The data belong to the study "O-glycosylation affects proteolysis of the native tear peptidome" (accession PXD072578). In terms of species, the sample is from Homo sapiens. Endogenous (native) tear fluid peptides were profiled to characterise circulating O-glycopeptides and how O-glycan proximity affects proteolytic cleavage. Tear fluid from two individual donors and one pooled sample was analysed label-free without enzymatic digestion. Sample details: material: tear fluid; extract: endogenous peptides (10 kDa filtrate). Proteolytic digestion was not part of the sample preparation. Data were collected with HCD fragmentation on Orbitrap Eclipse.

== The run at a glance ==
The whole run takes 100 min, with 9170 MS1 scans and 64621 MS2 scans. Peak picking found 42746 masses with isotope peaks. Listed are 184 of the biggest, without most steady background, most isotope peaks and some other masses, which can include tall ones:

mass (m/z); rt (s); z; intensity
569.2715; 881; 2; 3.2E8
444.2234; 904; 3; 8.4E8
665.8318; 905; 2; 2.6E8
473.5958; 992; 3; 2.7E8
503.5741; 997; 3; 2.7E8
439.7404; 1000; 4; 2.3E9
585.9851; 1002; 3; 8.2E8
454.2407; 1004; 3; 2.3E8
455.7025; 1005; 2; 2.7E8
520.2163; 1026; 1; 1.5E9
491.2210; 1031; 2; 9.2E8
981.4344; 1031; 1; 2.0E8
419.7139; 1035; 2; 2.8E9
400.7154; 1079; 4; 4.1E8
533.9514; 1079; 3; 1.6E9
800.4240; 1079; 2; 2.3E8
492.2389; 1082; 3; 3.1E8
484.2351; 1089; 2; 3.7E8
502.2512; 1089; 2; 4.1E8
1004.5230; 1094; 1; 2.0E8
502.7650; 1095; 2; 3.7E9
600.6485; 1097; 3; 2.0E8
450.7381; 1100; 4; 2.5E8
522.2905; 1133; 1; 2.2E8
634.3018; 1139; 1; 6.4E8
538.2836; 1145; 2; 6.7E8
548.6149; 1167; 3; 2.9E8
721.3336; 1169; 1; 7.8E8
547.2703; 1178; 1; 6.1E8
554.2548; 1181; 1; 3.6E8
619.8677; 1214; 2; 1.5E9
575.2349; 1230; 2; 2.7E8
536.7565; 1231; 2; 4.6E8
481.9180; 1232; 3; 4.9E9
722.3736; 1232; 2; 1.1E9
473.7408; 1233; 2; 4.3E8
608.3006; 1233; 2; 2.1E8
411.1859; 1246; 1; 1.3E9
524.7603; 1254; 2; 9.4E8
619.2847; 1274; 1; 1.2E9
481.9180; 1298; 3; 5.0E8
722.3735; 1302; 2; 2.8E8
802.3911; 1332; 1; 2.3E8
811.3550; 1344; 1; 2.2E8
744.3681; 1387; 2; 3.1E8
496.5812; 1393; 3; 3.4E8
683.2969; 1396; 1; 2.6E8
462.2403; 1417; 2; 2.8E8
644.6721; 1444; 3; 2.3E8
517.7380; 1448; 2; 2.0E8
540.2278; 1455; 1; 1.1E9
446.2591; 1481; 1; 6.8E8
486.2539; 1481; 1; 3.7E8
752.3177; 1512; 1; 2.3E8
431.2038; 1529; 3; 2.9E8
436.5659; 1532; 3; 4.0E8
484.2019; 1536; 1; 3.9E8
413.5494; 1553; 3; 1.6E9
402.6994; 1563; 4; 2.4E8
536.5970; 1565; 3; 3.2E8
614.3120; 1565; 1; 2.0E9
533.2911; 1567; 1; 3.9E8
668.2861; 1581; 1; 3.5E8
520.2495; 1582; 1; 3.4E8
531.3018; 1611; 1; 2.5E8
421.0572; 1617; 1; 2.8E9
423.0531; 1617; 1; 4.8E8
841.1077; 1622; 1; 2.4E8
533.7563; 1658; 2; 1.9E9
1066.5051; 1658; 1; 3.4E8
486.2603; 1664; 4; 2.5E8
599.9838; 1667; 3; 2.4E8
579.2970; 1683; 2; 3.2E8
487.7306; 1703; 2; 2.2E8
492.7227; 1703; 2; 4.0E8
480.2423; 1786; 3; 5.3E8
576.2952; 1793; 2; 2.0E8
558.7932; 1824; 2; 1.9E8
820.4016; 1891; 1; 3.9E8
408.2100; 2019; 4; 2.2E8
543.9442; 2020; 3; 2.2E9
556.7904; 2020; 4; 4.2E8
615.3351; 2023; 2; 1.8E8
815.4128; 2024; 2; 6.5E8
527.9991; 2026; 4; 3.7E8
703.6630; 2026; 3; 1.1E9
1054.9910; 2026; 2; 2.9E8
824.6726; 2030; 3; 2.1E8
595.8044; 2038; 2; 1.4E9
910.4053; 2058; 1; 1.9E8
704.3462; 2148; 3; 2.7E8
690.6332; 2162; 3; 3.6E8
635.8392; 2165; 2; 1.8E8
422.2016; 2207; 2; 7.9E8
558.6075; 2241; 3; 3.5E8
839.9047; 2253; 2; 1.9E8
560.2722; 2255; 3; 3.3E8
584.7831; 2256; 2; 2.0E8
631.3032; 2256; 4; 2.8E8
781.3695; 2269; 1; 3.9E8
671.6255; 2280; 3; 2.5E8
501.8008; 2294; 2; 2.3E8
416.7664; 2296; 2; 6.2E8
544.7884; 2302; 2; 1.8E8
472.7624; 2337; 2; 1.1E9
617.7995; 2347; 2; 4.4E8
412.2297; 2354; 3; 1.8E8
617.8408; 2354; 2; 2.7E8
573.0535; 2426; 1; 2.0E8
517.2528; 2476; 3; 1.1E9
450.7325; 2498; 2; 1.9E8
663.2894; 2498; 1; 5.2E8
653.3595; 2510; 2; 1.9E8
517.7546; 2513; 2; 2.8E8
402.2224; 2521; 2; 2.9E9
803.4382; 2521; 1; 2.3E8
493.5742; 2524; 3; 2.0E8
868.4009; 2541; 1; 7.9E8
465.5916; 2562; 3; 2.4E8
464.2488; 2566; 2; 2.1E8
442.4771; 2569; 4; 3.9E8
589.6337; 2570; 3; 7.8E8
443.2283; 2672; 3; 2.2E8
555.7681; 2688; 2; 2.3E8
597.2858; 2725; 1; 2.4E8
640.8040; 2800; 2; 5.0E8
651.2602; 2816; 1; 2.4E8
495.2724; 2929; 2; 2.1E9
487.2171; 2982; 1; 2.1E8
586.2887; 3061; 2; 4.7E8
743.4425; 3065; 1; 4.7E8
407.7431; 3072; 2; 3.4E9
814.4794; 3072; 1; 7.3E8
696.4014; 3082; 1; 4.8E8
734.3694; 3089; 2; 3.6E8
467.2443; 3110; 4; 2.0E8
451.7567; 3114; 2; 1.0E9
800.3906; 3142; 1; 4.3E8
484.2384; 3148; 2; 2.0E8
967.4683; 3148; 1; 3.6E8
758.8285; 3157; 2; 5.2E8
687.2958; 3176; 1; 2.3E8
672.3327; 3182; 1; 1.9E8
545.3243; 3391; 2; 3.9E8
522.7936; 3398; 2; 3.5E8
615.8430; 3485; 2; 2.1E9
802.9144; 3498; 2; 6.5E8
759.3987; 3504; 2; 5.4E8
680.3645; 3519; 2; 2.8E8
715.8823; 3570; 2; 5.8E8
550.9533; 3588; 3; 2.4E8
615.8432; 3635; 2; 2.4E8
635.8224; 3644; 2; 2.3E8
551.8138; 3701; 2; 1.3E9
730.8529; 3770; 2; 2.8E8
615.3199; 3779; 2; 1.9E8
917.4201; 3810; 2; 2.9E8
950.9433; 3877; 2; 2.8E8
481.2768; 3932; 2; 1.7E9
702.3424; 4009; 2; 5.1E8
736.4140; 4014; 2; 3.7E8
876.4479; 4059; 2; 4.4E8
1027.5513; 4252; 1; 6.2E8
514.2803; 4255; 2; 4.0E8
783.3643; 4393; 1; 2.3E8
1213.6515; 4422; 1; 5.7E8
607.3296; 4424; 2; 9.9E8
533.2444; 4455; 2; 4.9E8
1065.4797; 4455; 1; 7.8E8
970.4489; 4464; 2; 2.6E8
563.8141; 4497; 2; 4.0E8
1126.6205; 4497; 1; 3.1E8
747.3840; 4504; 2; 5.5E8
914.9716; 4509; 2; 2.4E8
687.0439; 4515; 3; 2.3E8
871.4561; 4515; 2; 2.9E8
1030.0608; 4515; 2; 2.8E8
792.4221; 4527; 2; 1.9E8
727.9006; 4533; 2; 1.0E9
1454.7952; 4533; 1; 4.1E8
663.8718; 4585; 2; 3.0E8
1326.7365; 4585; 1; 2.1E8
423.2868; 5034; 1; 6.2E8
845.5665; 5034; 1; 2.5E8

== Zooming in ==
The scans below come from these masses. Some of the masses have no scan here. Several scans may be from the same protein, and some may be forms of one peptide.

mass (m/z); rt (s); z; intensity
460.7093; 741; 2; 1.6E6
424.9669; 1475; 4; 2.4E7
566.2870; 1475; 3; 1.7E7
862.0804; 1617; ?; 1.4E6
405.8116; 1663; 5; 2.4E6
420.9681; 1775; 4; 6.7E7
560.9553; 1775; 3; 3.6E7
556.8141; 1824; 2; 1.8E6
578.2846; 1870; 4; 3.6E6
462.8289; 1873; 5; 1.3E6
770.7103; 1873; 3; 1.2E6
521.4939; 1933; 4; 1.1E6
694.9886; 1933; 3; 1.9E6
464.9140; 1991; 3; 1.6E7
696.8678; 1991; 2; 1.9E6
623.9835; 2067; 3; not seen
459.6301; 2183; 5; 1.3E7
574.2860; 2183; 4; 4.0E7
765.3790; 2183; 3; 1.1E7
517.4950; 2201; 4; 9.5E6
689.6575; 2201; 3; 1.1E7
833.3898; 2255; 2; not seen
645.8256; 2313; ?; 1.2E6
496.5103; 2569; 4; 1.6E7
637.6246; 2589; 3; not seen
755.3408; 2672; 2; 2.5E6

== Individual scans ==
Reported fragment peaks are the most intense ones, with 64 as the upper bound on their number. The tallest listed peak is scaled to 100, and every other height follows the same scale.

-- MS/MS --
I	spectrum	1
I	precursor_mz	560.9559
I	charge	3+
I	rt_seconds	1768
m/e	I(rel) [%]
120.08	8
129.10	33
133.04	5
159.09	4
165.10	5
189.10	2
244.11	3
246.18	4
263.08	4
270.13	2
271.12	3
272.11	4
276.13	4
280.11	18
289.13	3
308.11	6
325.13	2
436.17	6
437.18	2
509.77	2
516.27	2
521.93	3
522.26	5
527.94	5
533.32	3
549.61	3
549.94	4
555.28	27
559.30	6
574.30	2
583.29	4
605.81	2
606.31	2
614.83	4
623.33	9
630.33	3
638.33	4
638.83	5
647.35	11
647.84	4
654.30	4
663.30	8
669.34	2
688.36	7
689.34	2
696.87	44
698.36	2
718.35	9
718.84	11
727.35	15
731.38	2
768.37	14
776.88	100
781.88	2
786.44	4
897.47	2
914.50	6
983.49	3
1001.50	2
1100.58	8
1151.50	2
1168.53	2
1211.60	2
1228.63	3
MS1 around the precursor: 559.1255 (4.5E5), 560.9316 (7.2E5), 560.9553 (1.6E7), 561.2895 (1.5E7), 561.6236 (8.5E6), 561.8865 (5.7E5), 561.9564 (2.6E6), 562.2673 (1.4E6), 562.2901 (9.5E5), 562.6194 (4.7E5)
Ions assigned: 246.18 y2 +KV | 533.32 y4 +MR | 559.30 y8 2+ | 623.33 y9 2+ +Q | 696.87 y10 2+ +F | 776.88 y11 2+ +C(cam) | 289.13 b2 +KC(cam) | 718.35 b10 2+ | 630.33 y5-NH3 | 786.44 y6-NH3 | 914.50 y7-NH3 | 1100.58 y8-NH3 | 1228.63 y9-NH3 | 614.83 y9-NH3 2+ | 688.36 y10-NH3 2+ | 768.37 y11-NH3 2+ | 271.12 b2-H2O | 272.11 b2-NH3 | 555.28 parent-NH3 3+ | 276.13 internal FQ | 280.11 internal C(cam)F-CO | 308.11 internal C(cam)F | 120.08 immonium F | 133.04 immonium C(cam) | 159.09 immonium W | 718.84 b10 2+ M+1
Proposed sequence: KC(cam)FQWQRNMRKV (99%)

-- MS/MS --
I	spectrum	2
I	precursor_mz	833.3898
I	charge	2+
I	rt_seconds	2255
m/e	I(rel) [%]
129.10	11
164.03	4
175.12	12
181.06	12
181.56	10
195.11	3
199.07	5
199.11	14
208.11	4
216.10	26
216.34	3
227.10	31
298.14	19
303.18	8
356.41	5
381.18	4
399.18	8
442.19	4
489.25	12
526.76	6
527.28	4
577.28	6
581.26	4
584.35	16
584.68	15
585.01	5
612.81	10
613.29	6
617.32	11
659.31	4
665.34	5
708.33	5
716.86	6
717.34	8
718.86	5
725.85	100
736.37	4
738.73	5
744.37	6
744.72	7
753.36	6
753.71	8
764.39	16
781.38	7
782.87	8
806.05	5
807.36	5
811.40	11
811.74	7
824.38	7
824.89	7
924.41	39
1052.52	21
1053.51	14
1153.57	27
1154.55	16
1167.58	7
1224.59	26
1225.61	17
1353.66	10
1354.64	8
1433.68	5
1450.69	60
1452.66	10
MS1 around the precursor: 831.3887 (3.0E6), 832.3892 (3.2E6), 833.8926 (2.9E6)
Ions assigned: 175.12 y1 +R | 303.18 y2 +Q | 489.25 y3 +W | 617.32 y4 +Q | 764.39 y5 +F | 924.41 y6 +C(cam) | 1052.52 y7 +K | 526.76 y7 2+ | 1153.57 y8 +T | 577.28 y8 2+ | 1224.59 y9 +A | 612.81 y9 2+ | 1353.66 y10 +E | 1450.69 y11 +P | 725.85 y11 2+ | 216.10 b2 +SQ | 442.19 b4 +PE | 1433.68 y11-NH3 | 716.86 y11-H2O 2+ | 717.34 y11-NH3 2+ | 781.38 y12-NH3 2+ | 199.07 b2-NH3 | 824.38 parent-H2O 2+ | 824.89 parent-NH3 2+ | 199.11 internal PE-CO | 227.10 internal PE | 298.14 internal PEA
Proposed sequence: SQPEATKC(cam)FQWQR (99%)

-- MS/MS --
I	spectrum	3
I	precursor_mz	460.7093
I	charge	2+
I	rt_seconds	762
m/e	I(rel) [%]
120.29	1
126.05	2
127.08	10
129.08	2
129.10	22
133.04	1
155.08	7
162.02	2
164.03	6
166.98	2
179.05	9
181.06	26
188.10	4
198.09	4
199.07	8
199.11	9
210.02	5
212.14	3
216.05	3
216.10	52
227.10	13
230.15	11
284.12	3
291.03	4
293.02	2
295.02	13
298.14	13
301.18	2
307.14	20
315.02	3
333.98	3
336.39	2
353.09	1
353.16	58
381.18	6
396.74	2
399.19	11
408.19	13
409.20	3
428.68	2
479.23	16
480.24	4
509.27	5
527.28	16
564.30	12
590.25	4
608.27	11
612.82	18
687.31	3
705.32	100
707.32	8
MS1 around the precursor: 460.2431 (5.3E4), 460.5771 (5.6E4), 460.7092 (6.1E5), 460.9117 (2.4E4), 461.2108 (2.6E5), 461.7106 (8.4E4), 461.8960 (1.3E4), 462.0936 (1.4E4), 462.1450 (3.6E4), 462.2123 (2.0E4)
Relative to scan 2, the neutral mass is about 745.36 Da lighter. Shared peaks include that scan's b2. Moved by the same mass, divided by the ion's charge: that scan's y9 to 479.23 (y4 here), y11 to 705.32 (y6 here), y11 2+ to 353.16 (y6 2+ here).
Ions assigned: 179.05 y1 +C(cam) | 307.14 y2 +K | 408.19 y3 +T | 479.23 y4 +A | 608.27 y5 +E | 705.32 y6 +P | 353.16 y6 2+ | 216.10 b2 +SQ | 590.25 y5-H2O | 687.31 y6-H2O | 198.09 b2-H2O | 199.07 b2-NH3 | 188.10 a2 | 199.11 internal PE-CO | 212.14 internal TK-H2O | 227.10 internal PE | 230.15 internal TK | 298.14 internal PEA | 301.18 internal ATK | 399.19 internal PEAT | 527.28 internal PEATK | 133.04 immonium C(cam)
Proposed sequence: SQPEATKC(cam) (98%)

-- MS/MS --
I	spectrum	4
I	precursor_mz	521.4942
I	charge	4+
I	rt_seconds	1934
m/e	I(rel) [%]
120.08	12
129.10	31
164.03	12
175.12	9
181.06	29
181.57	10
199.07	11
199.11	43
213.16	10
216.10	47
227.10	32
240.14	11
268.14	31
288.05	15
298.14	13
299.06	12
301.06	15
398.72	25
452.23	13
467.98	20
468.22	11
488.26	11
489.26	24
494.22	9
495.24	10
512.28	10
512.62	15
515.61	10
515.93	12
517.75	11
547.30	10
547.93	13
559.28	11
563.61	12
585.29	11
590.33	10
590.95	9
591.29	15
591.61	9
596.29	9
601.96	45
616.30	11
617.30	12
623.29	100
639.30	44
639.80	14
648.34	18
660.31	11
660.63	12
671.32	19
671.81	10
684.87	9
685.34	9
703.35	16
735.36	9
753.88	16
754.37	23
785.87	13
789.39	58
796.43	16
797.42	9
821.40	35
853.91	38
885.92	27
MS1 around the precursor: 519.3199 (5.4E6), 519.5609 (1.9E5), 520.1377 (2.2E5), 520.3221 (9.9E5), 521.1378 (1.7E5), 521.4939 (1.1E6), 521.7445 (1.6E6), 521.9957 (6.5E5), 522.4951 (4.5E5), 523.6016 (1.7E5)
Against scan 2, this peptide measures about 417.18 Da heavier. The peaks in common include that scan's b2 and y1. Shifted by that mass, divided by the ion's charge: scan 2's y7 2+ to 735.36 (y10 2+ here), y8 2+ to 785.87 (y11 2+ here), y9 2+ to 821.40 (y12 2+ here).
Ions assigned: 175.12 y1 +R | 517.75 y7 2+ | 591.29 y8 2+ +F | 671.32 y9 2+ +C(cam) | 735.36 y10 2+ +K | 785.87 y11 2+ +T | 821.40 y12 2+ +A | 547.93 y12 3+ | 885.92 y13 2+ +E | 590.95 y13 3+ | 623.29 y14 3+ +P | 216.10 b2 +SQ | 639.30 y9-CH4SO 2+ | 703.35 y10-CH4SO 2+ | 753.88 y11-CH4SO 2+ | 789.39 y12-CH4SO 2+ | 853.91 y13-CH4SO 2+ | 199.07 b2-NH3 | 298.14 internal PEA | 585.29 internal WQRN | 120.08 immonium F
Proposed sequence: SQPEATKC(cam)FQWQRNM(ox)R (98%)

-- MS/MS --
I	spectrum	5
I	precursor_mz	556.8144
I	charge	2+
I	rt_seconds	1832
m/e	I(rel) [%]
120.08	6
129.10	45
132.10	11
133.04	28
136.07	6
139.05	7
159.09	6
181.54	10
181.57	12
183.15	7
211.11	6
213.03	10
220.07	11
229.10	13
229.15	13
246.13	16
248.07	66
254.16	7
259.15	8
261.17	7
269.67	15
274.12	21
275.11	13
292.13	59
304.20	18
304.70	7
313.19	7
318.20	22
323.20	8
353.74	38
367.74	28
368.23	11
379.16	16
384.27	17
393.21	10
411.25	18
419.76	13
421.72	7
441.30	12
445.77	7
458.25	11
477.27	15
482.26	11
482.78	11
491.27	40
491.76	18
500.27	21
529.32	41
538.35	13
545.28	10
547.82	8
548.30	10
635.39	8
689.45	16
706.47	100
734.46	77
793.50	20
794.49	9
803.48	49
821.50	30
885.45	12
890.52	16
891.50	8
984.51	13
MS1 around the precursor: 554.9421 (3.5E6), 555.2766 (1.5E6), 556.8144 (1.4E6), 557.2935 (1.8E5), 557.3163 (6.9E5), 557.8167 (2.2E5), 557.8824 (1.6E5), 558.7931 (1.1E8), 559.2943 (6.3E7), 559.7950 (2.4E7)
Ions assigned: 132.10 y1 +I | 292.13 y2 +C(cam) | 379.16 y3 +S | 885.45 y8 | 984.51 y9 +V | 384.27 b3 +KVR | 441.30 b4 +G | 538.35 b5 +P | 269.67 b5 2+ | 635.39 b6 +P | 318.20 b6 2+ | 734.46 b7 +V | 367.74 b7 2+ | 821.50 b8 +S | 411.25 b8 2+ | 491.27 b9 2+ +C(cam) | 274.12 y2-H2O | 803.48 b8-H2O | 482.26 b9-H2O 2+ | 706.47 a7 | 793.50 a8 | 548.30 parent-NH3 2+ | 313.19 internal VRG | 133.04 immonium C(cam)
Proposed sequence: KVRGPPVSC(cam)I (99%)

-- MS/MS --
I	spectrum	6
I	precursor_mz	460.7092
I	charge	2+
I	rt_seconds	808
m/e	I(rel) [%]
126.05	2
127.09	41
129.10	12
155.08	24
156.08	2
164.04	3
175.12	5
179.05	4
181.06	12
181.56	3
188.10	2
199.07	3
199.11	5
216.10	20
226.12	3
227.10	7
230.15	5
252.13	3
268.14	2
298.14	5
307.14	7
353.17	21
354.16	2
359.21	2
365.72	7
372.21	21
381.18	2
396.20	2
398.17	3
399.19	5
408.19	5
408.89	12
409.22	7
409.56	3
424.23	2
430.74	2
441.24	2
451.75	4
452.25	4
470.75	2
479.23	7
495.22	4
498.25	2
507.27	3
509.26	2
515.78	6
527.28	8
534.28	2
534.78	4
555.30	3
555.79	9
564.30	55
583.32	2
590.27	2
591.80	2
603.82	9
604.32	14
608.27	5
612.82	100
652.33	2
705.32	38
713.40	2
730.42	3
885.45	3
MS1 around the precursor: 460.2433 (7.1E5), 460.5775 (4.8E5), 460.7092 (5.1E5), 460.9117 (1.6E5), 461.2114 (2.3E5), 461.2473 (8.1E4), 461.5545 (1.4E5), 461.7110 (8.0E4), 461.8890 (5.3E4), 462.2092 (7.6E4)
The same precursor as scan 3. The peaks in common include scan 3's b2, y1, y2, y3, y4, y5, y6 and y6 2+.
Ions assigned: 179.05 y1 +C(cam) | 307.14 y2 +K | 408.19 y3 +T | 479.23 y4 +A | 608.27 y5 +E | 705.32 y6 +P | 353.17 y6 2+ | 216.10 b2 +SQ | 199.07 b2-NH3 | 495.22 b5-H2O | 188.10 a2 | 298.14 internal PEA | 399.19 internal PEAT
Proposed sequence: SQPEATKC(cam) (98%)

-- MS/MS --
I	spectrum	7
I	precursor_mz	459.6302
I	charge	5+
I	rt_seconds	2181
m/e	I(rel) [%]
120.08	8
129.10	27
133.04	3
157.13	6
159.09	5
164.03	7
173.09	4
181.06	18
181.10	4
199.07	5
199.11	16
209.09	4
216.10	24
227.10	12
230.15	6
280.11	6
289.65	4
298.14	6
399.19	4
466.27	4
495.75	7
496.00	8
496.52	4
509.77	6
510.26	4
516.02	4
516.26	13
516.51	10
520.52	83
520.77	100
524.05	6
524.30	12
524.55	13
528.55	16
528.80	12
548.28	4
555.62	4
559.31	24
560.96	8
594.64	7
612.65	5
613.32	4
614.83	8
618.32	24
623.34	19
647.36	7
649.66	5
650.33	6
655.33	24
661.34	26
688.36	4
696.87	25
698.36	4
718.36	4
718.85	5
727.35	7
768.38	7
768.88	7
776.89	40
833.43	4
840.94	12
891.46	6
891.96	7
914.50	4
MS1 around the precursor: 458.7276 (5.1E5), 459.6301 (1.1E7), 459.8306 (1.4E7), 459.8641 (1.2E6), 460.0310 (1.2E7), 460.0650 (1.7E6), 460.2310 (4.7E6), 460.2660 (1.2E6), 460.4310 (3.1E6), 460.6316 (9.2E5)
Against scan 1, this peptide measures about 613.27 Da heavier. Recurring here: that scan's y8 2+, y9 2+, y10 2+ and y11 2+.
Ions assigned: 466.27 y7 2+ | 559.31 y8 2+ +W | 623.34 y9 2+ +Q | 696.87 y10 2+ +F | 776.89 y11 2+ +C(cam) | 840.94 y12 2+ +K | 560.96 y12 3+ | 891.46 y13 2+ +T | 594.64 y13 3+ | 618.32 y14 3+ +A | 661.34 y15 3+ +E | 216.10 b2 +SQ | 914.50 y7-NH3 | 614.83 y9-NH3 2+ | 688.36 y10-NH3 2+ | 768.38 y11-NH3 2+ | 199.07 b2-NH3 | 399.19 internal PEAT | 120.08 immonium F | 159.09 immonium W | 768.88 y11-NH3 2+ M+1 | 891.96 y13 2+ M+1
Proposed sequence: SQPEATKC(cam)FQWQRNMRKV (99%)

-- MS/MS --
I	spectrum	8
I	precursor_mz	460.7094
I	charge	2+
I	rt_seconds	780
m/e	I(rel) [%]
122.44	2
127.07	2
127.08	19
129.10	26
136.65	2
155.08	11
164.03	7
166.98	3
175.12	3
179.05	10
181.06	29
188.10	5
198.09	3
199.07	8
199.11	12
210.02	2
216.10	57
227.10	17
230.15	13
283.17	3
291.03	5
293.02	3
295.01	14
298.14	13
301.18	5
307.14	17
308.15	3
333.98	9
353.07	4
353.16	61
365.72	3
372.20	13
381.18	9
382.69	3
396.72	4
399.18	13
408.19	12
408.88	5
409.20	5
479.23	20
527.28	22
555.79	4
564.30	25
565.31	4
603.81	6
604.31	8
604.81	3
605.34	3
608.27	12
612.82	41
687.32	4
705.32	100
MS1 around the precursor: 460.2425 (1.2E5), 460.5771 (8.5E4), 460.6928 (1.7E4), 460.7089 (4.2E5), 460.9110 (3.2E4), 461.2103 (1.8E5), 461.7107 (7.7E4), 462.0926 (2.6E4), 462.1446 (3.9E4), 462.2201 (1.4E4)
Same precursor as scan 3 and at about the same time. Recurring here: that scan's b2, y1, y2, y3, y4, y5, y6 and y6 2+.
Ions assigned: 179.05 y1 +C(cam) | 307.14 y2 +K | 408.19 y3 +T | 479.23 y4 +A | 608.27 y5 +E | 705.32 y6 +P | 353.16 y6 2+ | 216.10 b2 +SQ | 198.09 b2-H2O | 199.07 b2-NH3 | 188.10 a2 | 199.11 internal PE-CO | 227.10 internal PE | 230.15 internal TK | 298.14 internal PEA | 399.18 internal PEAT | 527.28 internal PEATK
Proposed sequence: SQPEATKC(cam) (98%)

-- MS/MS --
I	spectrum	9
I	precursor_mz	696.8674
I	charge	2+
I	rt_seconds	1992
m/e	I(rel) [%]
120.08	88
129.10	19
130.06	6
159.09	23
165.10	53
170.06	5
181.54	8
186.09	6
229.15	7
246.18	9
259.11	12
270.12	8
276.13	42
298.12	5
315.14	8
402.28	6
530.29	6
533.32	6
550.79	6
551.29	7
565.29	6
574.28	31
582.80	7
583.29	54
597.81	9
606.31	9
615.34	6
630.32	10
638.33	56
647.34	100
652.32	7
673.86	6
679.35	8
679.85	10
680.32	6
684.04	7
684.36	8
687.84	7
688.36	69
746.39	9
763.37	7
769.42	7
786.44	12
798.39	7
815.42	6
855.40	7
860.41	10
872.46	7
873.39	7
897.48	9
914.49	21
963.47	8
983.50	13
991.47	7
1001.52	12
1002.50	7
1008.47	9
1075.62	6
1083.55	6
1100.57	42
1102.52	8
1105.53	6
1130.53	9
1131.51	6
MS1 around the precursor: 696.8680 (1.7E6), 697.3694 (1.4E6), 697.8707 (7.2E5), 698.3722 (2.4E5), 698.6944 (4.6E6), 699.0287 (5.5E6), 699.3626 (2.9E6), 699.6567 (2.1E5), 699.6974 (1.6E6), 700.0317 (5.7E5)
Against scan 1, the neutral mass is about 288.13 Da lighter. The peaks in common include scan 1's y2 and y4. Moved by the same mass, divided by the ion's charge: scan 1's b10 2+ to 574.28 (b8 2+ here).
Ions assigned: 246.18 y2 +KV | 402.28 y3 +R | 533.32 y4 +M | 276.13 b2 +FQ | 860.41 b6 | 991.47 b7 +M | 574.28 b8 2+ +R | 638.33 b9 2+ +K | 229.15 y2-NH3 | 786.44 y6-NH3 | 914.49 y7-NH3 | 1100.57 y8-NH3 | 550.79 y8-NH3 2+ | 259.11 b2-NH3 | 1130.53 b8-NH3 | 688.36 parent-NH3 2+ | 315.14 internal QW | 120.08 immonium F | 159.09 immonium W | 551.29 y8-NH3 2+ M+1
Proposed sequence: FQWQRNMRKV (99%)

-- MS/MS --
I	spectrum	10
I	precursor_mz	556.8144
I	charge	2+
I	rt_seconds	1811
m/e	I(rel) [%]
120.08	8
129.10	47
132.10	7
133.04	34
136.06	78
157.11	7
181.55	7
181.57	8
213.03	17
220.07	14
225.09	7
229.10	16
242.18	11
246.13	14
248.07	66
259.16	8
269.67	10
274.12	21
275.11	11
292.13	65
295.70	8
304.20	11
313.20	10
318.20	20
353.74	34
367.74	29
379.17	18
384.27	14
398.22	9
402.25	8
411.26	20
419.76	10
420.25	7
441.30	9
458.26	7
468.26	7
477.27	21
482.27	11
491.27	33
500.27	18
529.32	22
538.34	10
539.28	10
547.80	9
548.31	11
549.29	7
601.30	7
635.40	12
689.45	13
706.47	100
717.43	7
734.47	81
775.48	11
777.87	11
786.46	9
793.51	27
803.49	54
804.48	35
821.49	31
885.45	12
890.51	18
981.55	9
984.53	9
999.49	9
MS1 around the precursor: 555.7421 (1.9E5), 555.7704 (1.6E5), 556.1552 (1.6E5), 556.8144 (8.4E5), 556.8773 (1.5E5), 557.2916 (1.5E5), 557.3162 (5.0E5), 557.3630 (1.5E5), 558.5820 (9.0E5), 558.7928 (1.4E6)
The same precursor as scan 5 and at about the same time. Recurring here: that scan's b8, b8 2+, b9 2+, y1, y2, y3, y8 and y9.
Ions assigned: 132.10 y1 +I | 292.13 y2 +C(cam) | 379.17 y3 +S | 885.45 y8 | 984.53 y9 +V | 384.27 b3 +KVR | 441.30 b4 +G | 538.34 b5 +P | 269.67 b5 2+ | 635.40 b6 +P | 318.20 b6 2+ | 734.47 b7 +V | 367.74 b7 2+ | 821.49 b8 +S | 411.26 b8 2+ | 981.55 b9 +C(cam) | 491.27 b9 2+ | 274.12 y2-H2O | 717.43 b7-NH3 | 803.49 b8-H2O | 804.48 b8-NH3 | 402.25 b8-H2O 2+ | 482.27 b9-H2O 2+ | 706.47 a7 | 793.51 a8 | 547.80 parent-H2O 2+ | 548.31 parent-NH3 2+ | 220.07 internal SC(cam)-CO | 248.07 internal SC(cam) | 313.20 internal VRG | 133.04 immonium C(cam)
Proposed sequence: KVRGPPVSC(cam)I (99%)

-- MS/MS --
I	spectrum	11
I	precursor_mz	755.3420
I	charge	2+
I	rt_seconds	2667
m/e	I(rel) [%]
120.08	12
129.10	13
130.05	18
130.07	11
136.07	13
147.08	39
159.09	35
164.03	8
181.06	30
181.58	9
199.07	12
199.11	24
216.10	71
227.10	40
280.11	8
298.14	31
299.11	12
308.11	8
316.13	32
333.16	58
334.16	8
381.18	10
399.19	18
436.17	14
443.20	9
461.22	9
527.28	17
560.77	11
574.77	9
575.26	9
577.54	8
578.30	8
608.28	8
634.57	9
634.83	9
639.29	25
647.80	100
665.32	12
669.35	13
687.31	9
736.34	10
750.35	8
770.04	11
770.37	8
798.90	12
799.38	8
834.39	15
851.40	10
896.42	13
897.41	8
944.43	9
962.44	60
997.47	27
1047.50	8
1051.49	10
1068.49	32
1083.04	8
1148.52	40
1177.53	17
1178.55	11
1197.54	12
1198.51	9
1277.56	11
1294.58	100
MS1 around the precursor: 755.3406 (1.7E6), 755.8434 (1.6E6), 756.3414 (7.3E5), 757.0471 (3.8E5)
Relative to scan 2, the neutral mass is about 156.10 Da lighter. Recurring here: that scan's b2. Shifted by that mass: that scan's y3 to 333.16 (y2 here), y4 to 461.22 (y3 here), y5 to 608.28 (y4 here), y7 to 896.42 (y6 here), y8 to 997.47 (y7 here).
Ions assigned: 147.08 y1 +Q | 333.16 y2 +W | 461.22 y3 +Q | 608.28 y4 +F | 896.42 y6 +KC(cam) | 997.47 y7 +T | 1068.49 y8 +A | 1197.54 y9 +E | 1294.58 y10 +P | 647.80 y10 2+ | 216.10 b2 +SQ | 1177.53 b10 | 130.05 y1-NH3 | 316.13 y2-NH3 | 443.20 y3-H2O | 1277.56 y10-NH3 | 639.29 y10-NH3 2+ | 199.07 b2-NH3 | 199.11 internal PE-CO | 227.10 internal PE | 280.11 internal C(cam)F-CO | 298.14 internal PEA | 308.11 internal C(cam)F | 399.19 internal PEAT | 436.17 internal C(cam)FQ | 687.31 internal PEATKC(cam) | 120.08 immonium F | 159.09 immonium W
Proposed sequence: SQPEATKC(cam)FQWQ (99%)

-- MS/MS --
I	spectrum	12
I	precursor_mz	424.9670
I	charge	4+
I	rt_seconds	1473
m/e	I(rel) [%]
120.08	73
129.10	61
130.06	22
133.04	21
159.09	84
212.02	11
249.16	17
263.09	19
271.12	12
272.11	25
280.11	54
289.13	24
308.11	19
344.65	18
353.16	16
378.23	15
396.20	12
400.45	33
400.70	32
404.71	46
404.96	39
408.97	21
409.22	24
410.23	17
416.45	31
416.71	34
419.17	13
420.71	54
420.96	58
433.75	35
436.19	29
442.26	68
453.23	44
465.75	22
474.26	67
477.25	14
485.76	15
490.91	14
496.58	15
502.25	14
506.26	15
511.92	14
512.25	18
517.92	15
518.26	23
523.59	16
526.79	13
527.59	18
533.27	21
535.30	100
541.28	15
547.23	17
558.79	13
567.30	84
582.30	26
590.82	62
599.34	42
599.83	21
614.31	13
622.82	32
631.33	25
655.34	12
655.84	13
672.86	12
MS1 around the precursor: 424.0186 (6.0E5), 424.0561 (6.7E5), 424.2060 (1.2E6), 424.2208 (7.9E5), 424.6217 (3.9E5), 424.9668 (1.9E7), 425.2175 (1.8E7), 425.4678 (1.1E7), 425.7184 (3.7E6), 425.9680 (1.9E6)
Against scan 1, the neutral mass is about 15.99 Da heavier. The peaks in common include that scan's b2. Shifted by that mass, divided by the ion's charge: scan 1's y8 2+ to 567.30, y9 2+ to 631.33.
Ions assigned: 410.23 y6 2+ | 474.26 y7 2+ +Q | 567.30 y8 2+ +W | 631.33 y9 2+ +Q | 523.59 y11 3+ +C(cam)F | 289.13 b2 +KC(cam) | 436.19 b3 +F | 378.23 y6-CH4SO 2+ | 442.26 y7-CH4SO 2+ | 465.75 y7-NH3 2+ | 535.30 y8-CH4SO 2+ | 558.79 y8-NH3 2+ | 622.82 y9-NH3 2+ | 271.12 b2-H2O | 272.11 b2-NH3 | 419.17 b3-NH3 | 547.23 b4-NH3 | 408.97 parent-CH4SO 4+ | 420.71 parent-NH3 4+ | 120.08 immonium F | 133.04 immonium C(cam) | 159.09 immonium W | 409.22 parent-CH4SO 4+ M+1 | 420.96 parent-NH3 4+ M+1
Proposed sequence: KC(cam)FQWQRNM(ox)RKV (99%)

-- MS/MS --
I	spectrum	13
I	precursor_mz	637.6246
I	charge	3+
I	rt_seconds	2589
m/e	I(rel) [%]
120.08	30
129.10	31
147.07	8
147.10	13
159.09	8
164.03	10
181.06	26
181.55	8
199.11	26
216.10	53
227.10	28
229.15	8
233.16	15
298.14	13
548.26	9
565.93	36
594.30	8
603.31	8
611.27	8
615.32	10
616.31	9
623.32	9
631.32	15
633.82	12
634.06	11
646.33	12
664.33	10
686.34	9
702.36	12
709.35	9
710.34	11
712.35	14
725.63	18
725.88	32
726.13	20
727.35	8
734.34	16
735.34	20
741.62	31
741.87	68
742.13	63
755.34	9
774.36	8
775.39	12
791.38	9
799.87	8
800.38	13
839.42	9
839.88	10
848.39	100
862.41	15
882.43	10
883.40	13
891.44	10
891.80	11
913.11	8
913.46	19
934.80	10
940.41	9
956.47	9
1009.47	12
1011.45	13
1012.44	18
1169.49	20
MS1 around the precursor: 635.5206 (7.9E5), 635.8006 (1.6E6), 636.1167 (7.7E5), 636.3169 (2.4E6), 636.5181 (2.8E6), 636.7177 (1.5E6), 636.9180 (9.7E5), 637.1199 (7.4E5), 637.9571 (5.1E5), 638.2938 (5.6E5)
Compared with scan 2, this peptide measures about 245.09 Da heavier. Recurring here: that scan's b2. Moved by the same mass: that scan's y2 to 548.26 (y4 here), y3 to 734.34 (y5 here), y4 to 862.41 (y6 here), y5 to 1009.47 (y7 here), y6 to 1169.49 (y8 here).
Ions assigned: 548.26 y4 | 734.34 y5 +W | 862.41 y6 +Q | 1009.47 y7 +F | 1169.49 y8 +C(cam) | 735.34 y11 2+ +ATK | 799.87 y12 2+ +E | 848.39 y13 2+ +P | 565.93 y13 3+ | 216.10 b2 +SQ | 839.88 y13-NH3 2+ | 120.08 immonium F | 159.09 immonium W
Proposed sequence: SQPEATKC(cam)FQWQRNM (99%)

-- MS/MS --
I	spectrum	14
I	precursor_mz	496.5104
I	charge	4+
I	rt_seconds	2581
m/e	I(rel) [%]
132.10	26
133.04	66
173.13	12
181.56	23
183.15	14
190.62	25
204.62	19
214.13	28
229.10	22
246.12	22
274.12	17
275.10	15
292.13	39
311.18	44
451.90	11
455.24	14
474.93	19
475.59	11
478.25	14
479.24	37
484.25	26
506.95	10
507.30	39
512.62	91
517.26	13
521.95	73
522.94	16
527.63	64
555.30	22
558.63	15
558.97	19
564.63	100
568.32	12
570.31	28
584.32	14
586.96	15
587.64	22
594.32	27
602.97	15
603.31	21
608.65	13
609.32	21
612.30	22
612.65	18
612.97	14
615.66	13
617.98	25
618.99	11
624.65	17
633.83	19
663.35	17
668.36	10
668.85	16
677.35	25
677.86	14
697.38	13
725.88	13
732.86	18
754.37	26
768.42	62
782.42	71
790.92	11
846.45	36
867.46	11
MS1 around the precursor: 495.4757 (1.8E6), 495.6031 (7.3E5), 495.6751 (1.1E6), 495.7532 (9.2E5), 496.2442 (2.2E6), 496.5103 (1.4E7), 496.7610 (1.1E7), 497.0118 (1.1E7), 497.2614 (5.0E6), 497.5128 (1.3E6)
Ions assigned: 132.10 y1 +I | 292.13 y2 +C(cam) | 214.13 b2 +RG | 311.18 b3 +P | 204.62 b4 2+ +P | 507.30 b5 +V | 594.32 b6 +S | 754.37 b7 +C(cam) | 867.46 b8 +I | 633.83 b11 2+ +KRD | 677.35 b12 2+ +S | 451.90 b12 3+ | 725.88 b13 2+ +P | 484.25 b13 3+ | 782.42 b14 2+ +I | 521.95 b14 3+ | 846.45 b15 2+ +Q | 564.63 b15 3+ | 617.98 b16 3+ +C(cam) | 274.12 y2-H2O | 668.36 b12-H2O 2+ | 668.85 b12-NH3 2+ | 133.04 immonium C(cam)
Proposed sequence: RGPPVSC(cam)IKRDSPIQC(cam)I (99%)

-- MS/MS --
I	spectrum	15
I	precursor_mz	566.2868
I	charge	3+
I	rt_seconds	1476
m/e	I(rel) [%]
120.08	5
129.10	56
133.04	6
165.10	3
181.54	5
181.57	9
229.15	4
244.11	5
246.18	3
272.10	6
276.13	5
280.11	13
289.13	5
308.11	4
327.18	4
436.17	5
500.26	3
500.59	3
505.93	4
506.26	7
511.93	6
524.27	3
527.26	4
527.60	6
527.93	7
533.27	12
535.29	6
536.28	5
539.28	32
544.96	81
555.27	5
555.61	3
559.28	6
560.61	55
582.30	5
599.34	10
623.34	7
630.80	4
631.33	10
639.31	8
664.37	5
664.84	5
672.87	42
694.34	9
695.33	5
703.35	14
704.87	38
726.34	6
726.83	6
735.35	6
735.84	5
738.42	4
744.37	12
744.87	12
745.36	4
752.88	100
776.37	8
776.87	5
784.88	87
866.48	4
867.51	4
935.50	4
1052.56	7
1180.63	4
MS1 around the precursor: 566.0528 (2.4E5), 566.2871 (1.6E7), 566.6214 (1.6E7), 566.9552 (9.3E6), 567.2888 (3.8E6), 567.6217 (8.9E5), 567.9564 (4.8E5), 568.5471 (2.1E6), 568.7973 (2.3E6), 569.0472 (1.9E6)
Relative to scan 1, the neutral mass is about 15.99 Da heavier. Shared peaks include scan 1's b2 and y2. Shifted by that mass, divided by the ion's charge: scan 1's b10 2+ to 726.34, y9 2+ to 631.33, y10 2+ to 704.87, y11 2+ to 784.88.
Ions assigned: 246.18 y2 +KV | 631.33 y9 2+ | 704.87 y10 2+ +F | 784.88 y11 2+ +C(cam) | 289.13 b2 +KC(cam) | 726.34 b10 2+ | 229.15 y2-NH3 | 672.87 y10-CH4SO 2+ | 752.88 y11-CH4SO 2+ | 776.37 y11-NH3 2+ | 272.10 b2-NH3 | 544.96 parent-CH4SO 3+ | 560.61 parent-NH3 3+ | 436.17 internal C(cam)FQ | 120.08 immonium F | 133.04 immonium C(cam)
Proposed sequence: KC(cam)FQWQRNM(ox)RKV (90%)

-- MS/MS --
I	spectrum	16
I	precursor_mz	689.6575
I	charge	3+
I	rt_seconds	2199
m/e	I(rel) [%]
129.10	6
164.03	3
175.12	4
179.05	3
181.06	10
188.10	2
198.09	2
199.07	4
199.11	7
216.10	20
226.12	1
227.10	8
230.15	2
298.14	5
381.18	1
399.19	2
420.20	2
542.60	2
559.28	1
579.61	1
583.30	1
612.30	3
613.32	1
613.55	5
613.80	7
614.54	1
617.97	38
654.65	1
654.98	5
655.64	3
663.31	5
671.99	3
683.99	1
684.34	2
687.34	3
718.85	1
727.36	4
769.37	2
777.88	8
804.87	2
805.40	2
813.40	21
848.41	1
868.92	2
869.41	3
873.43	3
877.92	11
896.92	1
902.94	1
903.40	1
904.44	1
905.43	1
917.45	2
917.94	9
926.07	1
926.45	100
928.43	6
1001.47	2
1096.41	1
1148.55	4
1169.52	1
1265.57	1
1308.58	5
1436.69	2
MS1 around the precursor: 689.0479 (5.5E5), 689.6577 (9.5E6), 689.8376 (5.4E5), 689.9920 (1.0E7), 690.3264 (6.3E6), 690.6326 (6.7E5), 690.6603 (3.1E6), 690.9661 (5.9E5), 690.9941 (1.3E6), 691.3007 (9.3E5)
Compared with scan 4, the neutral mass is about 16.00 Da lighter. The peaks in common include scan 4's b2 and y1. Shifted by that mass, divided by the ion's charge: scan 4's y8 2+ to 583.30, y9 2+ to 663.31, y10 2+ to 727.36, y11 2+ to 777.88, y12 2+ to 813.40.
Ions assigned: 175.12 y1 +R | 420.20 y3 +NM | 583.30 y8 2+ | 663.31 y9 2+ +C(cam) | 727.36 y10 2+ +K | 777.88 y11 2+ +T | 813.40 y12 2+ +A | 877.92 y13 2+ +E | 926.45 y14 2+ +P | 617.97 y14 3+ | 216.10 b2 +SQ | 559.28 y4-NH3 | 687.34 y5-NH3 | 873.43 y6-NH3 | 1001.47 y7-NH3 | 1148.55 y8-NH3 | 1308.58 y9-NH3 | 1436.69 y10-NH3 | 718.85 y10-NH3 2+ | 769.37 y11-NH3 2+ | 804.87 y12-NH3 2+ | 868.92 y13-H2O 2+ | 869.41 y13-NH3 2+ | 917.45 y14-H2O 2+ | 917.94 y14-NH3 2+ | 198.09 b2-H2O | 199.07 b2-NH3 | 188.10 a2 | 683.99 parent-NH3 3+ | 199.11 internal PE-CO | 226.12 internal QP | 227.10 internal PE | 230.15 internal TK | 298.14 internal PEA | 399.19 internal PEAT
Proposed sequence: SQPEATKC(cam)FQWQRNMR (99%)

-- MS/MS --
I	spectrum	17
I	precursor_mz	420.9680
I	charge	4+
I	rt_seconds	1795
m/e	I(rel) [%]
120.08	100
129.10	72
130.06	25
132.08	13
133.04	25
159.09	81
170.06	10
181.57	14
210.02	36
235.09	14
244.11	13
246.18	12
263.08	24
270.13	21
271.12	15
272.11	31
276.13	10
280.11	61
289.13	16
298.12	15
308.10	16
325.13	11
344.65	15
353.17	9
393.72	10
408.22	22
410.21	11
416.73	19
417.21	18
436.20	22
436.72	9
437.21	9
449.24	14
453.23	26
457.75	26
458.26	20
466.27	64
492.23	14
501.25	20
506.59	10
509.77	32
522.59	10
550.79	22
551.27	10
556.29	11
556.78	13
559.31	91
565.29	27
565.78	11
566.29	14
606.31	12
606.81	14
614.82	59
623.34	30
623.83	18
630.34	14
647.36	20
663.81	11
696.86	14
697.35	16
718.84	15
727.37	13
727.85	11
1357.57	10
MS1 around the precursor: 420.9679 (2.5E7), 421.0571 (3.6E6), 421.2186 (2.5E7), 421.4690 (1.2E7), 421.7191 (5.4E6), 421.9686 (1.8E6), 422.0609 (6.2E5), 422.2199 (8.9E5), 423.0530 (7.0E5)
Same neutral mass as scan 1, at another charge and at about the same time. Recurring here: that scan's b2, y2, y8 2+, y9 2+ and y10 2+.
Ions assigned: 246.18 y2 +KV | 647.36 y5 +NMR | 466.27 y7 2+ +QR | 559.31 y8 2+ +W | 623.34 y9 2+ +Q | 696.86 y10 2+ +F | 289.13 b2 +KC(cam) | 436.20 b3 +F | 630.34 y5-NH3 | 393.72 y6-NH3 2+ | 457.75 y7-NH3 2+ | 550.79 y8-NH3 2+ | 614.82 y9-NH3 2+ | 271.12 b2-H2O | 272.11 b2-NH3 | 276.13 internal FQ | 280.11 internal C(cam)F-CO | 308.10 internal C(cam)F | 120.08 immonium F | 133.04 immonium C(cam) | 159.09 immonium W
Proposed sequence: KC(cam)FQWQRNMRKV (99%)

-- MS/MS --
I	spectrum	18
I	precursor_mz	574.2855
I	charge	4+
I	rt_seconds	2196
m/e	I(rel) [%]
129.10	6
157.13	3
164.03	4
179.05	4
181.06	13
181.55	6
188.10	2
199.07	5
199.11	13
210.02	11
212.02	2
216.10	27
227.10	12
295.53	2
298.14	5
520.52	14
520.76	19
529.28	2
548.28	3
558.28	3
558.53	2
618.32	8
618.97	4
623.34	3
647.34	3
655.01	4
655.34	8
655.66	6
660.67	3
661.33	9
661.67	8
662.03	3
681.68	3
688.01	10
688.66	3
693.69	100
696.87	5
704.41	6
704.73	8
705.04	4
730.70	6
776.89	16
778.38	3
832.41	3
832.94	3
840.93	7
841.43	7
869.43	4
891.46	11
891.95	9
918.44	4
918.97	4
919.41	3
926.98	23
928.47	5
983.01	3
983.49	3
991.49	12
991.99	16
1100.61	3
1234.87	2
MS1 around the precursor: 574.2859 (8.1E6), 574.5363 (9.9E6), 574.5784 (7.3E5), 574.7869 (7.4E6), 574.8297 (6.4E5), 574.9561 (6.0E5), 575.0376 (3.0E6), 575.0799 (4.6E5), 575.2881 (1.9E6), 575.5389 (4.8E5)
Same neutral mass as scan 7, in a different charge state and at about the same time. Recurring here: scan 7's b2, y9 2+, y10 2+, y11 2+, y12 2+, y13 2+, y14 3+ and y15 3+.
Ions assigned: 623.34 y9 2+ | 696.87 y10 2+ +F | 776.89 y11 2+ +C(cam) | 840.93 y12 2+ +K | 891.46 y13 2+ +T | 926.98 y14 2+ +A | 618.32 y14 3+ | 991.49 y15 2+ +E | 661.33 y15 3+ | 693.69 y16 3+ +P | 520.52 y16 4+ | 216.10 b2 +SQ | 832.41 y12-NH3 2+ | 199.07 b2-NH3 | 188.10 a2 | 199.11 internal PE-CO | 227.10 internal PE | 298.14 internal PEA | 520.76 y16 4+ M+1 | 991.99 y15 2+ M+1
Proposed sequence: SQPEATKC(cam)FQWQRNMRKV (90%)

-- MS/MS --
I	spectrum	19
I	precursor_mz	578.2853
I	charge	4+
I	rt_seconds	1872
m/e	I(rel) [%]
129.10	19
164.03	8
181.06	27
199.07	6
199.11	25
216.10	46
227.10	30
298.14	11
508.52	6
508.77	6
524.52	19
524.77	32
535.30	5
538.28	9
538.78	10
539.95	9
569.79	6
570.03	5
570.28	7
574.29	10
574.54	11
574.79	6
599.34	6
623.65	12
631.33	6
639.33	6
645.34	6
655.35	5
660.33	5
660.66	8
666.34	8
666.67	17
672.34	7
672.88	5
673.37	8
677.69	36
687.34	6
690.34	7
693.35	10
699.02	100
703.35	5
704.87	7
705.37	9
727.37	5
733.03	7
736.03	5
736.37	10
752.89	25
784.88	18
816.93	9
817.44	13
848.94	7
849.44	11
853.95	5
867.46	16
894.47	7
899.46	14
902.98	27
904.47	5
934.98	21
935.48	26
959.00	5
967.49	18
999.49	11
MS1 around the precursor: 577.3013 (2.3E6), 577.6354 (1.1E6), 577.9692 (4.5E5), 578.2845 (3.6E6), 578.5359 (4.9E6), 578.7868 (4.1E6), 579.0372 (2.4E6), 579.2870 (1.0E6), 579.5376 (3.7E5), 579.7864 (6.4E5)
Compared with scan 7, the neutral mass is about 16.00 Da heavier. Shared peaks include that scan's b2. Shifted by that mass, divided by the ion's charge: that scan's y9 2+ to 631.33, y10 2+ to 704.87, y11 2+ to 784.88, y12 2+ to 848.94, y13 2+ to 899.46.
Ions assigned: 631.33 y9 2+ | 704.87 y10 2+ +F | 784.88 y11 2+ +C(cam) | 848.94 y12 2+ +K | 899.46 y13 2+ +T | 934.98 y14 2+ +A | 623.65 y14 3+ | 999.49 y15 2+ +E | 666.67 y15 3+ | 699.02 y16 3+ +P | 524.52 y16 4+ | 216.10 b2 +SQ | 752.89 y11-CH4SO 2+ | 816.93 y12-CH4SO 2+ | 867.46 y13-CH4SO 2+ | 902.98 y14-CH4SO 2+ | 967.49 y15-CH4SO 2+ | 199.07 b2-NH3 | 298.14 internal PEA | 524.77 y16 4+ M+1 | 705.37 y10 2+ M+1 | 817.44 y12-CH4SO 2+ M+1 | 849.44 y12 2+ M+1 | 935.48 y14 2+ M+1
Proposed sequence: SQPEATKC(cam)FQWQRNM(ox)RKV (90%)

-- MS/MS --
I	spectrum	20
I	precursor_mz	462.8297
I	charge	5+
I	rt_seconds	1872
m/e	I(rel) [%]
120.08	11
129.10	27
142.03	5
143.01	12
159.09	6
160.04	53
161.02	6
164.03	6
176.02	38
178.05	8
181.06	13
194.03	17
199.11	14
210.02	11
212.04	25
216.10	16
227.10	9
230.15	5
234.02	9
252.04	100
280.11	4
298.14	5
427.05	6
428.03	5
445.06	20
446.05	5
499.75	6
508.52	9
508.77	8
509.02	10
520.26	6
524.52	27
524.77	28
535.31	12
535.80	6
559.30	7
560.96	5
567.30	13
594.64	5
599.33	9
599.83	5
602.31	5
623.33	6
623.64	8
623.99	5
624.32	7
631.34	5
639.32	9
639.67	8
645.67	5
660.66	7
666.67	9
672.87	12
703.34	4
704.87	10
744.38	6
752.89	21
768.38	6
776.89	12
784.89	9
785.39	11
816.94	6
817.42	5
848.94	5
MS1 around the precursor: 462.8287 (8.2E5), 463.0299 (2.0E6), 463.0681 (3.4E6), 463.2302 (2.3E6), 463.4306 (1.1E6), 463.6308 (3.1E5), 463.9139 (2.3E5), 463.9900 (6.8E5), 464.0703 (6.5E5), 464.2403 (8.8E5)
The same neutral mass as scan 19, in a different charge state and at about the same time. Shared peaks include that scan's b2, y9 2+, y10 2+, y11 2+, y12 2+, y14 3+ and y15 3+.
Ions assigned: 567.30 y8 2+ | 631.34 y9 2+ +Q | 704.87 y10 2+ +F | 784.89 y11 2+ +C(cam) | 848.94 y12 2+ +K | 623.64 y14 3+ +AT | 666.67 y15 3+ +E | 216.10 b2 +SQ | 535.31 y8-CH4SO 2+ | 599.33 y9-CH4SO 2+ | 672.87 y10-CH4SO 2+ | 752.89 y11-CH4SO 2+ | 816.94 y12-CH4SO 2+ | 120.08 immonium F | 159.09 immonium W | 785.39 y11 2+ M+1
Proposed sequence: SQPEATKC(cam)FQWQRNM(ox)RKV (90%)

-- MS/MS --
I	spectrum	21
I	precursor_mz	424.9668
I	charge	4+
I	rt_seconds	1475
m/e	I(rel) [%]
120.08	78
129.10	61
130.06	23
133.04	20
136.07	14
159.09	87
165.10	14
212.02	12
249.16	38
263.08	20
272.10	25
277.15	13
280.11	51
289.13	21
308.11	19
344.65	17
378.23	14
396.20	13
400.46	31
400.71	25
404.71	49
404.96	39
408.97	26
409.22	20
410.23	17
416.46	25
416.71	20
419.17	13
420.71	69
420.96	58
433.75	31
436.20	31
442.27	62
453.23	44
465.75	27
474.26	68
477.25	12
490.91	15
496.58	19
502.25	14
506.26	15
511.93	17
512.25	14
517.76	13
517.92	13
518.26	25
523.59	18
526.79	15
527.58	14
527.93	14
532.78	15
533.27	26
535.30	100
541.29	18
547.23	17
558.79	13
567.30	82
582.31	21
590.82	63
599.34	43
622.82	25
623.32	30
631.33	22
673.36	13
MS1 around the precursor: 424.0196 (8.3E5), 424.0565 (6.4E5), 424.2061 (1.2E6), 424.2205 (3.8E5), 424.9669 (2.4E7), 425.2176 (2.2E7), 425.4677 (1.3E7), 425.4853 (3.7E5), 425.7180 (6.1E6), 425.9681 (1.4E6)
The same precursor as scan 12 and at about the same time. The peaks in common include that scan's b2, b3, y6 2+, y7 2+, y8 2+, y9 2+ and y11 3+.
Ions assigned: 410.23 y6 2+ | 474.26 y7 2+ +Q | 567.30 y8 2+ +W | 631.33 y9 2+ +Q | 523.59 y11 3+ +C(cam)F | 289.13 b2 +KC(cam) | 436.20 b3 +F | 517.76 b7 2+ | 378.23 y6-CH4SO 2+ | 442.27 y7-CH4SO 2+ | 465.75 y7-NH3 2+ | 535.30 y8-CH4SO 2+ | 558.79 y8-NH3 2+ | 599.34 y9-CH4SO 2+ | 622.82 y9-NH3 2+ | 272.10 b2-NH3 | 419.17 b3-NH3 | 547.23 b4-NH3 | 408.97 parent-CH4SO 4+ | 420.71 parent-NH3 4+ | 120.08 immonium F | 159.09 immonium W | 409.22 parent-CH4SO 4+ M+1 | 420.96 parent-NH3 4+ M+1 | 623.32 y9-NH3 2+ M+1
Proposed sequence: KC(cam)FQWQRNM(ox)RKV (99%)

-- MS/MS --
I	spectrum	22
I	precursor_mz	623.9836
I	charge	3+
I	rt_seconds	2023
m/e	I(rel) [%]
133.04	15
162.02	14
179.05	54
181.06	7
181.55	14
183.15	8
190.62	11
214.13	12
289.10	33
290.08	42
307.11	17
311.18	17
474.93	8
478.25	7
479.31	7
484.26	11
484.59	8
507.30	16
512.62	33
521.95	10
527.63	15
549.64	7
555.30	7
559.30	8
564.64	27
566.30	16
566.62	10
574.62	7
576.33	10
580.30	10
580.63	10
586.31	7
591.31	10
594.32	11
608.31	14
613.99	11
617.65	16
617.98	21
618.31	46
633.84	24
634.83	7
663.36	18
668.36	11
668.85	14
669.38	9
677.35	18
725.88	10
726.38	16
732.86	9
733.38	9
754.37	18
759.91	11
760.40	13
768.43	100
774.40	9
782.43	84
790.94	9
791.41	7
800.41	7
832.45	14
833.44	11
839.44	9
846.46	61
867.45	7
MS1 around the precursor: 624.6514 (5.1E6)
Relative to scan 14, the neutral mass is about 113.08 Da lighter. The peaks in common include scan 14's b5, b7, b8, b11 2+, b12 2+, b13 2+, b14 2+ and b15 2+. Moved by the same mass: scan 14's y2 to 179.05 (y1 here).
Ions assigned: 179.05 y1 +C(cam) | 307.11 y2 +Q | 214.13 b2 +RG | 311.18 b3 +P | 507.30 b5 +PV | 754.37 b7 +SC(cam) | 867.45 b8 +I | 576.33 b10 2+ +KR | 633.84 b11 2+ +D | 677.35 b12 2+ +S | 725.88 b13 2+ +P | 782.43 b14 2+ +I | 846.46 b15 2+ +Q | 289.10 y2-H2O | 290.08 y2-NH3 | 668.36 b12-H2O 2+ | 668.85 b12-NH3 2+ | 479.31 a5 | 617.98 parent-H2O 3+ | 618.31 parent-NH3 3+ | 133.04 immonium C(cam) | 726.38 b13 2+ M+1
Proposed sequence: RGPPVSC(cam)IKRDSPIQC(cam) (99%)

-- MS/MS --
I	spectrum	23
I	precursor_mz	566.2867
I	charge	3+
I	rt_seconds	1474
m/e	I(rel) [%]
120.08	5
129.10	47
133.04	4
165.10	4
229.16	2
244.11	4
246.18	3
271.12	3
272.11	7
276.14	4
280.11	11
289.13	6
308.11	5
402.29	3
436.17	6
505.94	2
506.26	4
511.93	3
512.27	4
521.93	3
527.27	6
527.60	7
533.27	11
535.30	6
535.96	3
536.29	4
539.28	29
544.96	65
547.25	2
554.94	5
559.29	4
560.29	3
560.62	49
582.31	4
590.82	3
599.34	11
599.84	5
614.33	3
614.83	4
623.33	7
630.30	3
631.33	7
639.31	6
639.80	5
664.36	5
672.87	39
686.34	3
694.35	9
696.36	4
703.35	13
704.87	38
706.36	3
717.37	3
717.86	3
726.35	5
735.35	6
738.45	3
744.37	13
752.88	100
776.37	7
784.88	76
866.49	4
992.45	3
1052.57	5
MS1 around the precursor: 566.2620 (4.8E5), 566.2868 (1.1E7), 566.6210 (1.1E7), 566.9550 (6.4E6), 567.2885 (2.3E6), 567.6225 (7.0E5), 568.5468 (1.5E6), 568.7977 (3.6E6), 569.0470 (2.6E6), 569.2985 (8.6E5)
The same precursor as scan 15 and at about the same time. Recurring here: scan 15's b2, b10 2+, y2, y9 2+, y10 2+ and y11 2+.
Ions assigned: 246.18 y2 +KV | 402.29 y3 +R | 631.33 y9 2+ | 704.87 y10 2+ +F | 784.88 y11 2+ +C(cam) | 289.13 b2 +KC(cam) | 726.35 b10 2+ | 229.16 y2-NH3 | 672.87 y10-CH4SO 2+ | 696.36 y10-NH3 2+ | 752.88 y11-CH4SO 2+ | 776.37 y11-NH3 2+ | 271.12 b2-H2O | 272.11 b2-NH3 | 544.96 parent-CH4SO 3+ | 560.29 parent-H2O 3+ | 560.62 parent-NH3 3+ | 120.08 immonium F | 133.04 immonium C(cam)
Proposed sequence: KC(cam)FQWQRNM(ox)RKV (90%)

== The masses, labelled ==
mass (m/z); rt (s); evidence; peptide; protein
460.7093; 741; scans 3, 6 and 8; SQPEATKC(cam); LTF
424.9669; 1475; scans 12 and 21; KC(cam)FQWQRNM(ox)RKV; LTF
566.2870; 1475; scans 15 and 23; KC(cam)FQWQRNM(ox)RKV; LTF
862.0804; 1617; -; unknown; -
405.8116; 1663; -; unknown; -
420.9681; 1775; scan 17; KC(cam)FQWQRNMRKV; LTF
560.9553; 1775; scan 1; KC(cam)FQWQRNMRKV; LTF
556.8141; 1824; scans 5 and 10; KVRGPPVSC(cam)I; LTF
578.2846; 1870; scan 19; SQPEATKC(cam)FQWQRNM(ox)RKV; LTF
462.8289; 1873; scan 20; SQPEATKC(cam)FQWQRNM(ox)RKV; LTF
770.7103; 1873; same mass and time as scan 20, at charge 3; SQPEATKC(cam)FQWQRNM(ox)RKV; LTF
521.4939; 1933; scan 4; SQPEATKC(cam)FQWQRNM(ox)R; LTF
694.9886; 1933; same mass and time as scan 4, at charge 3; SQPEATKC(cam)FQWQRNM(ox)R; LTF
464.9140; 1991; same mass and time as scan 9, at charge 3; FQWQRNMRKV; LTF
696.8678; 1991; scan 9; FQWQRNMRKV; LTF
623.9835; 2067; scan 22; RGPPVSC(cam)IKRDSPIQC(cam); LTF
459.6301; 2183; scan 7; SQPEATKC(cam)FQWQRNMRKV; LTF
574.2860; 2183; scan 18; SQPEATKC(cam)FQWQRNMRKV; LTF
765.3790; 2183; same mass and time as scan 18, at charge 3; SQPEATKC(cam)FQWQRNMRKV; LTF
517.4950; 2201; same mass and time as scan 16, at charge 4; SQPEATKC(cam)FQWQRNMR; LTF
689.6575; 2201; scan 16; SQPEATKC(cam)FQWQRNMR; LTF
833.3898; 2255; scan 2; SQPEATKC(cam)FQWQR; LTF
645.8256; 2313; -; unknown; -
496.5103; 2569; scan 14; RGPPVSC(cam)IKRDSPIQC(cam)I; LTF
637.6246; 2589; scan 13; SQPEATKC(cam)FQWQRNM; LTF
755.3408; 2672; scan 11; SQPEATKC(cam)FQWQ; LTF

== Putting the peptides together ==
- Scans 1, 2, 3, 4, 5, 6, 7, 8, 9, 10, 11, 12, 13, 14, 15, 16, 17, 18, 19, 20, 21, 22 and 23: 11 peptides of Lactotransferrin (LTF, P02788). These scans cover residues 31-65 of its 710 residues.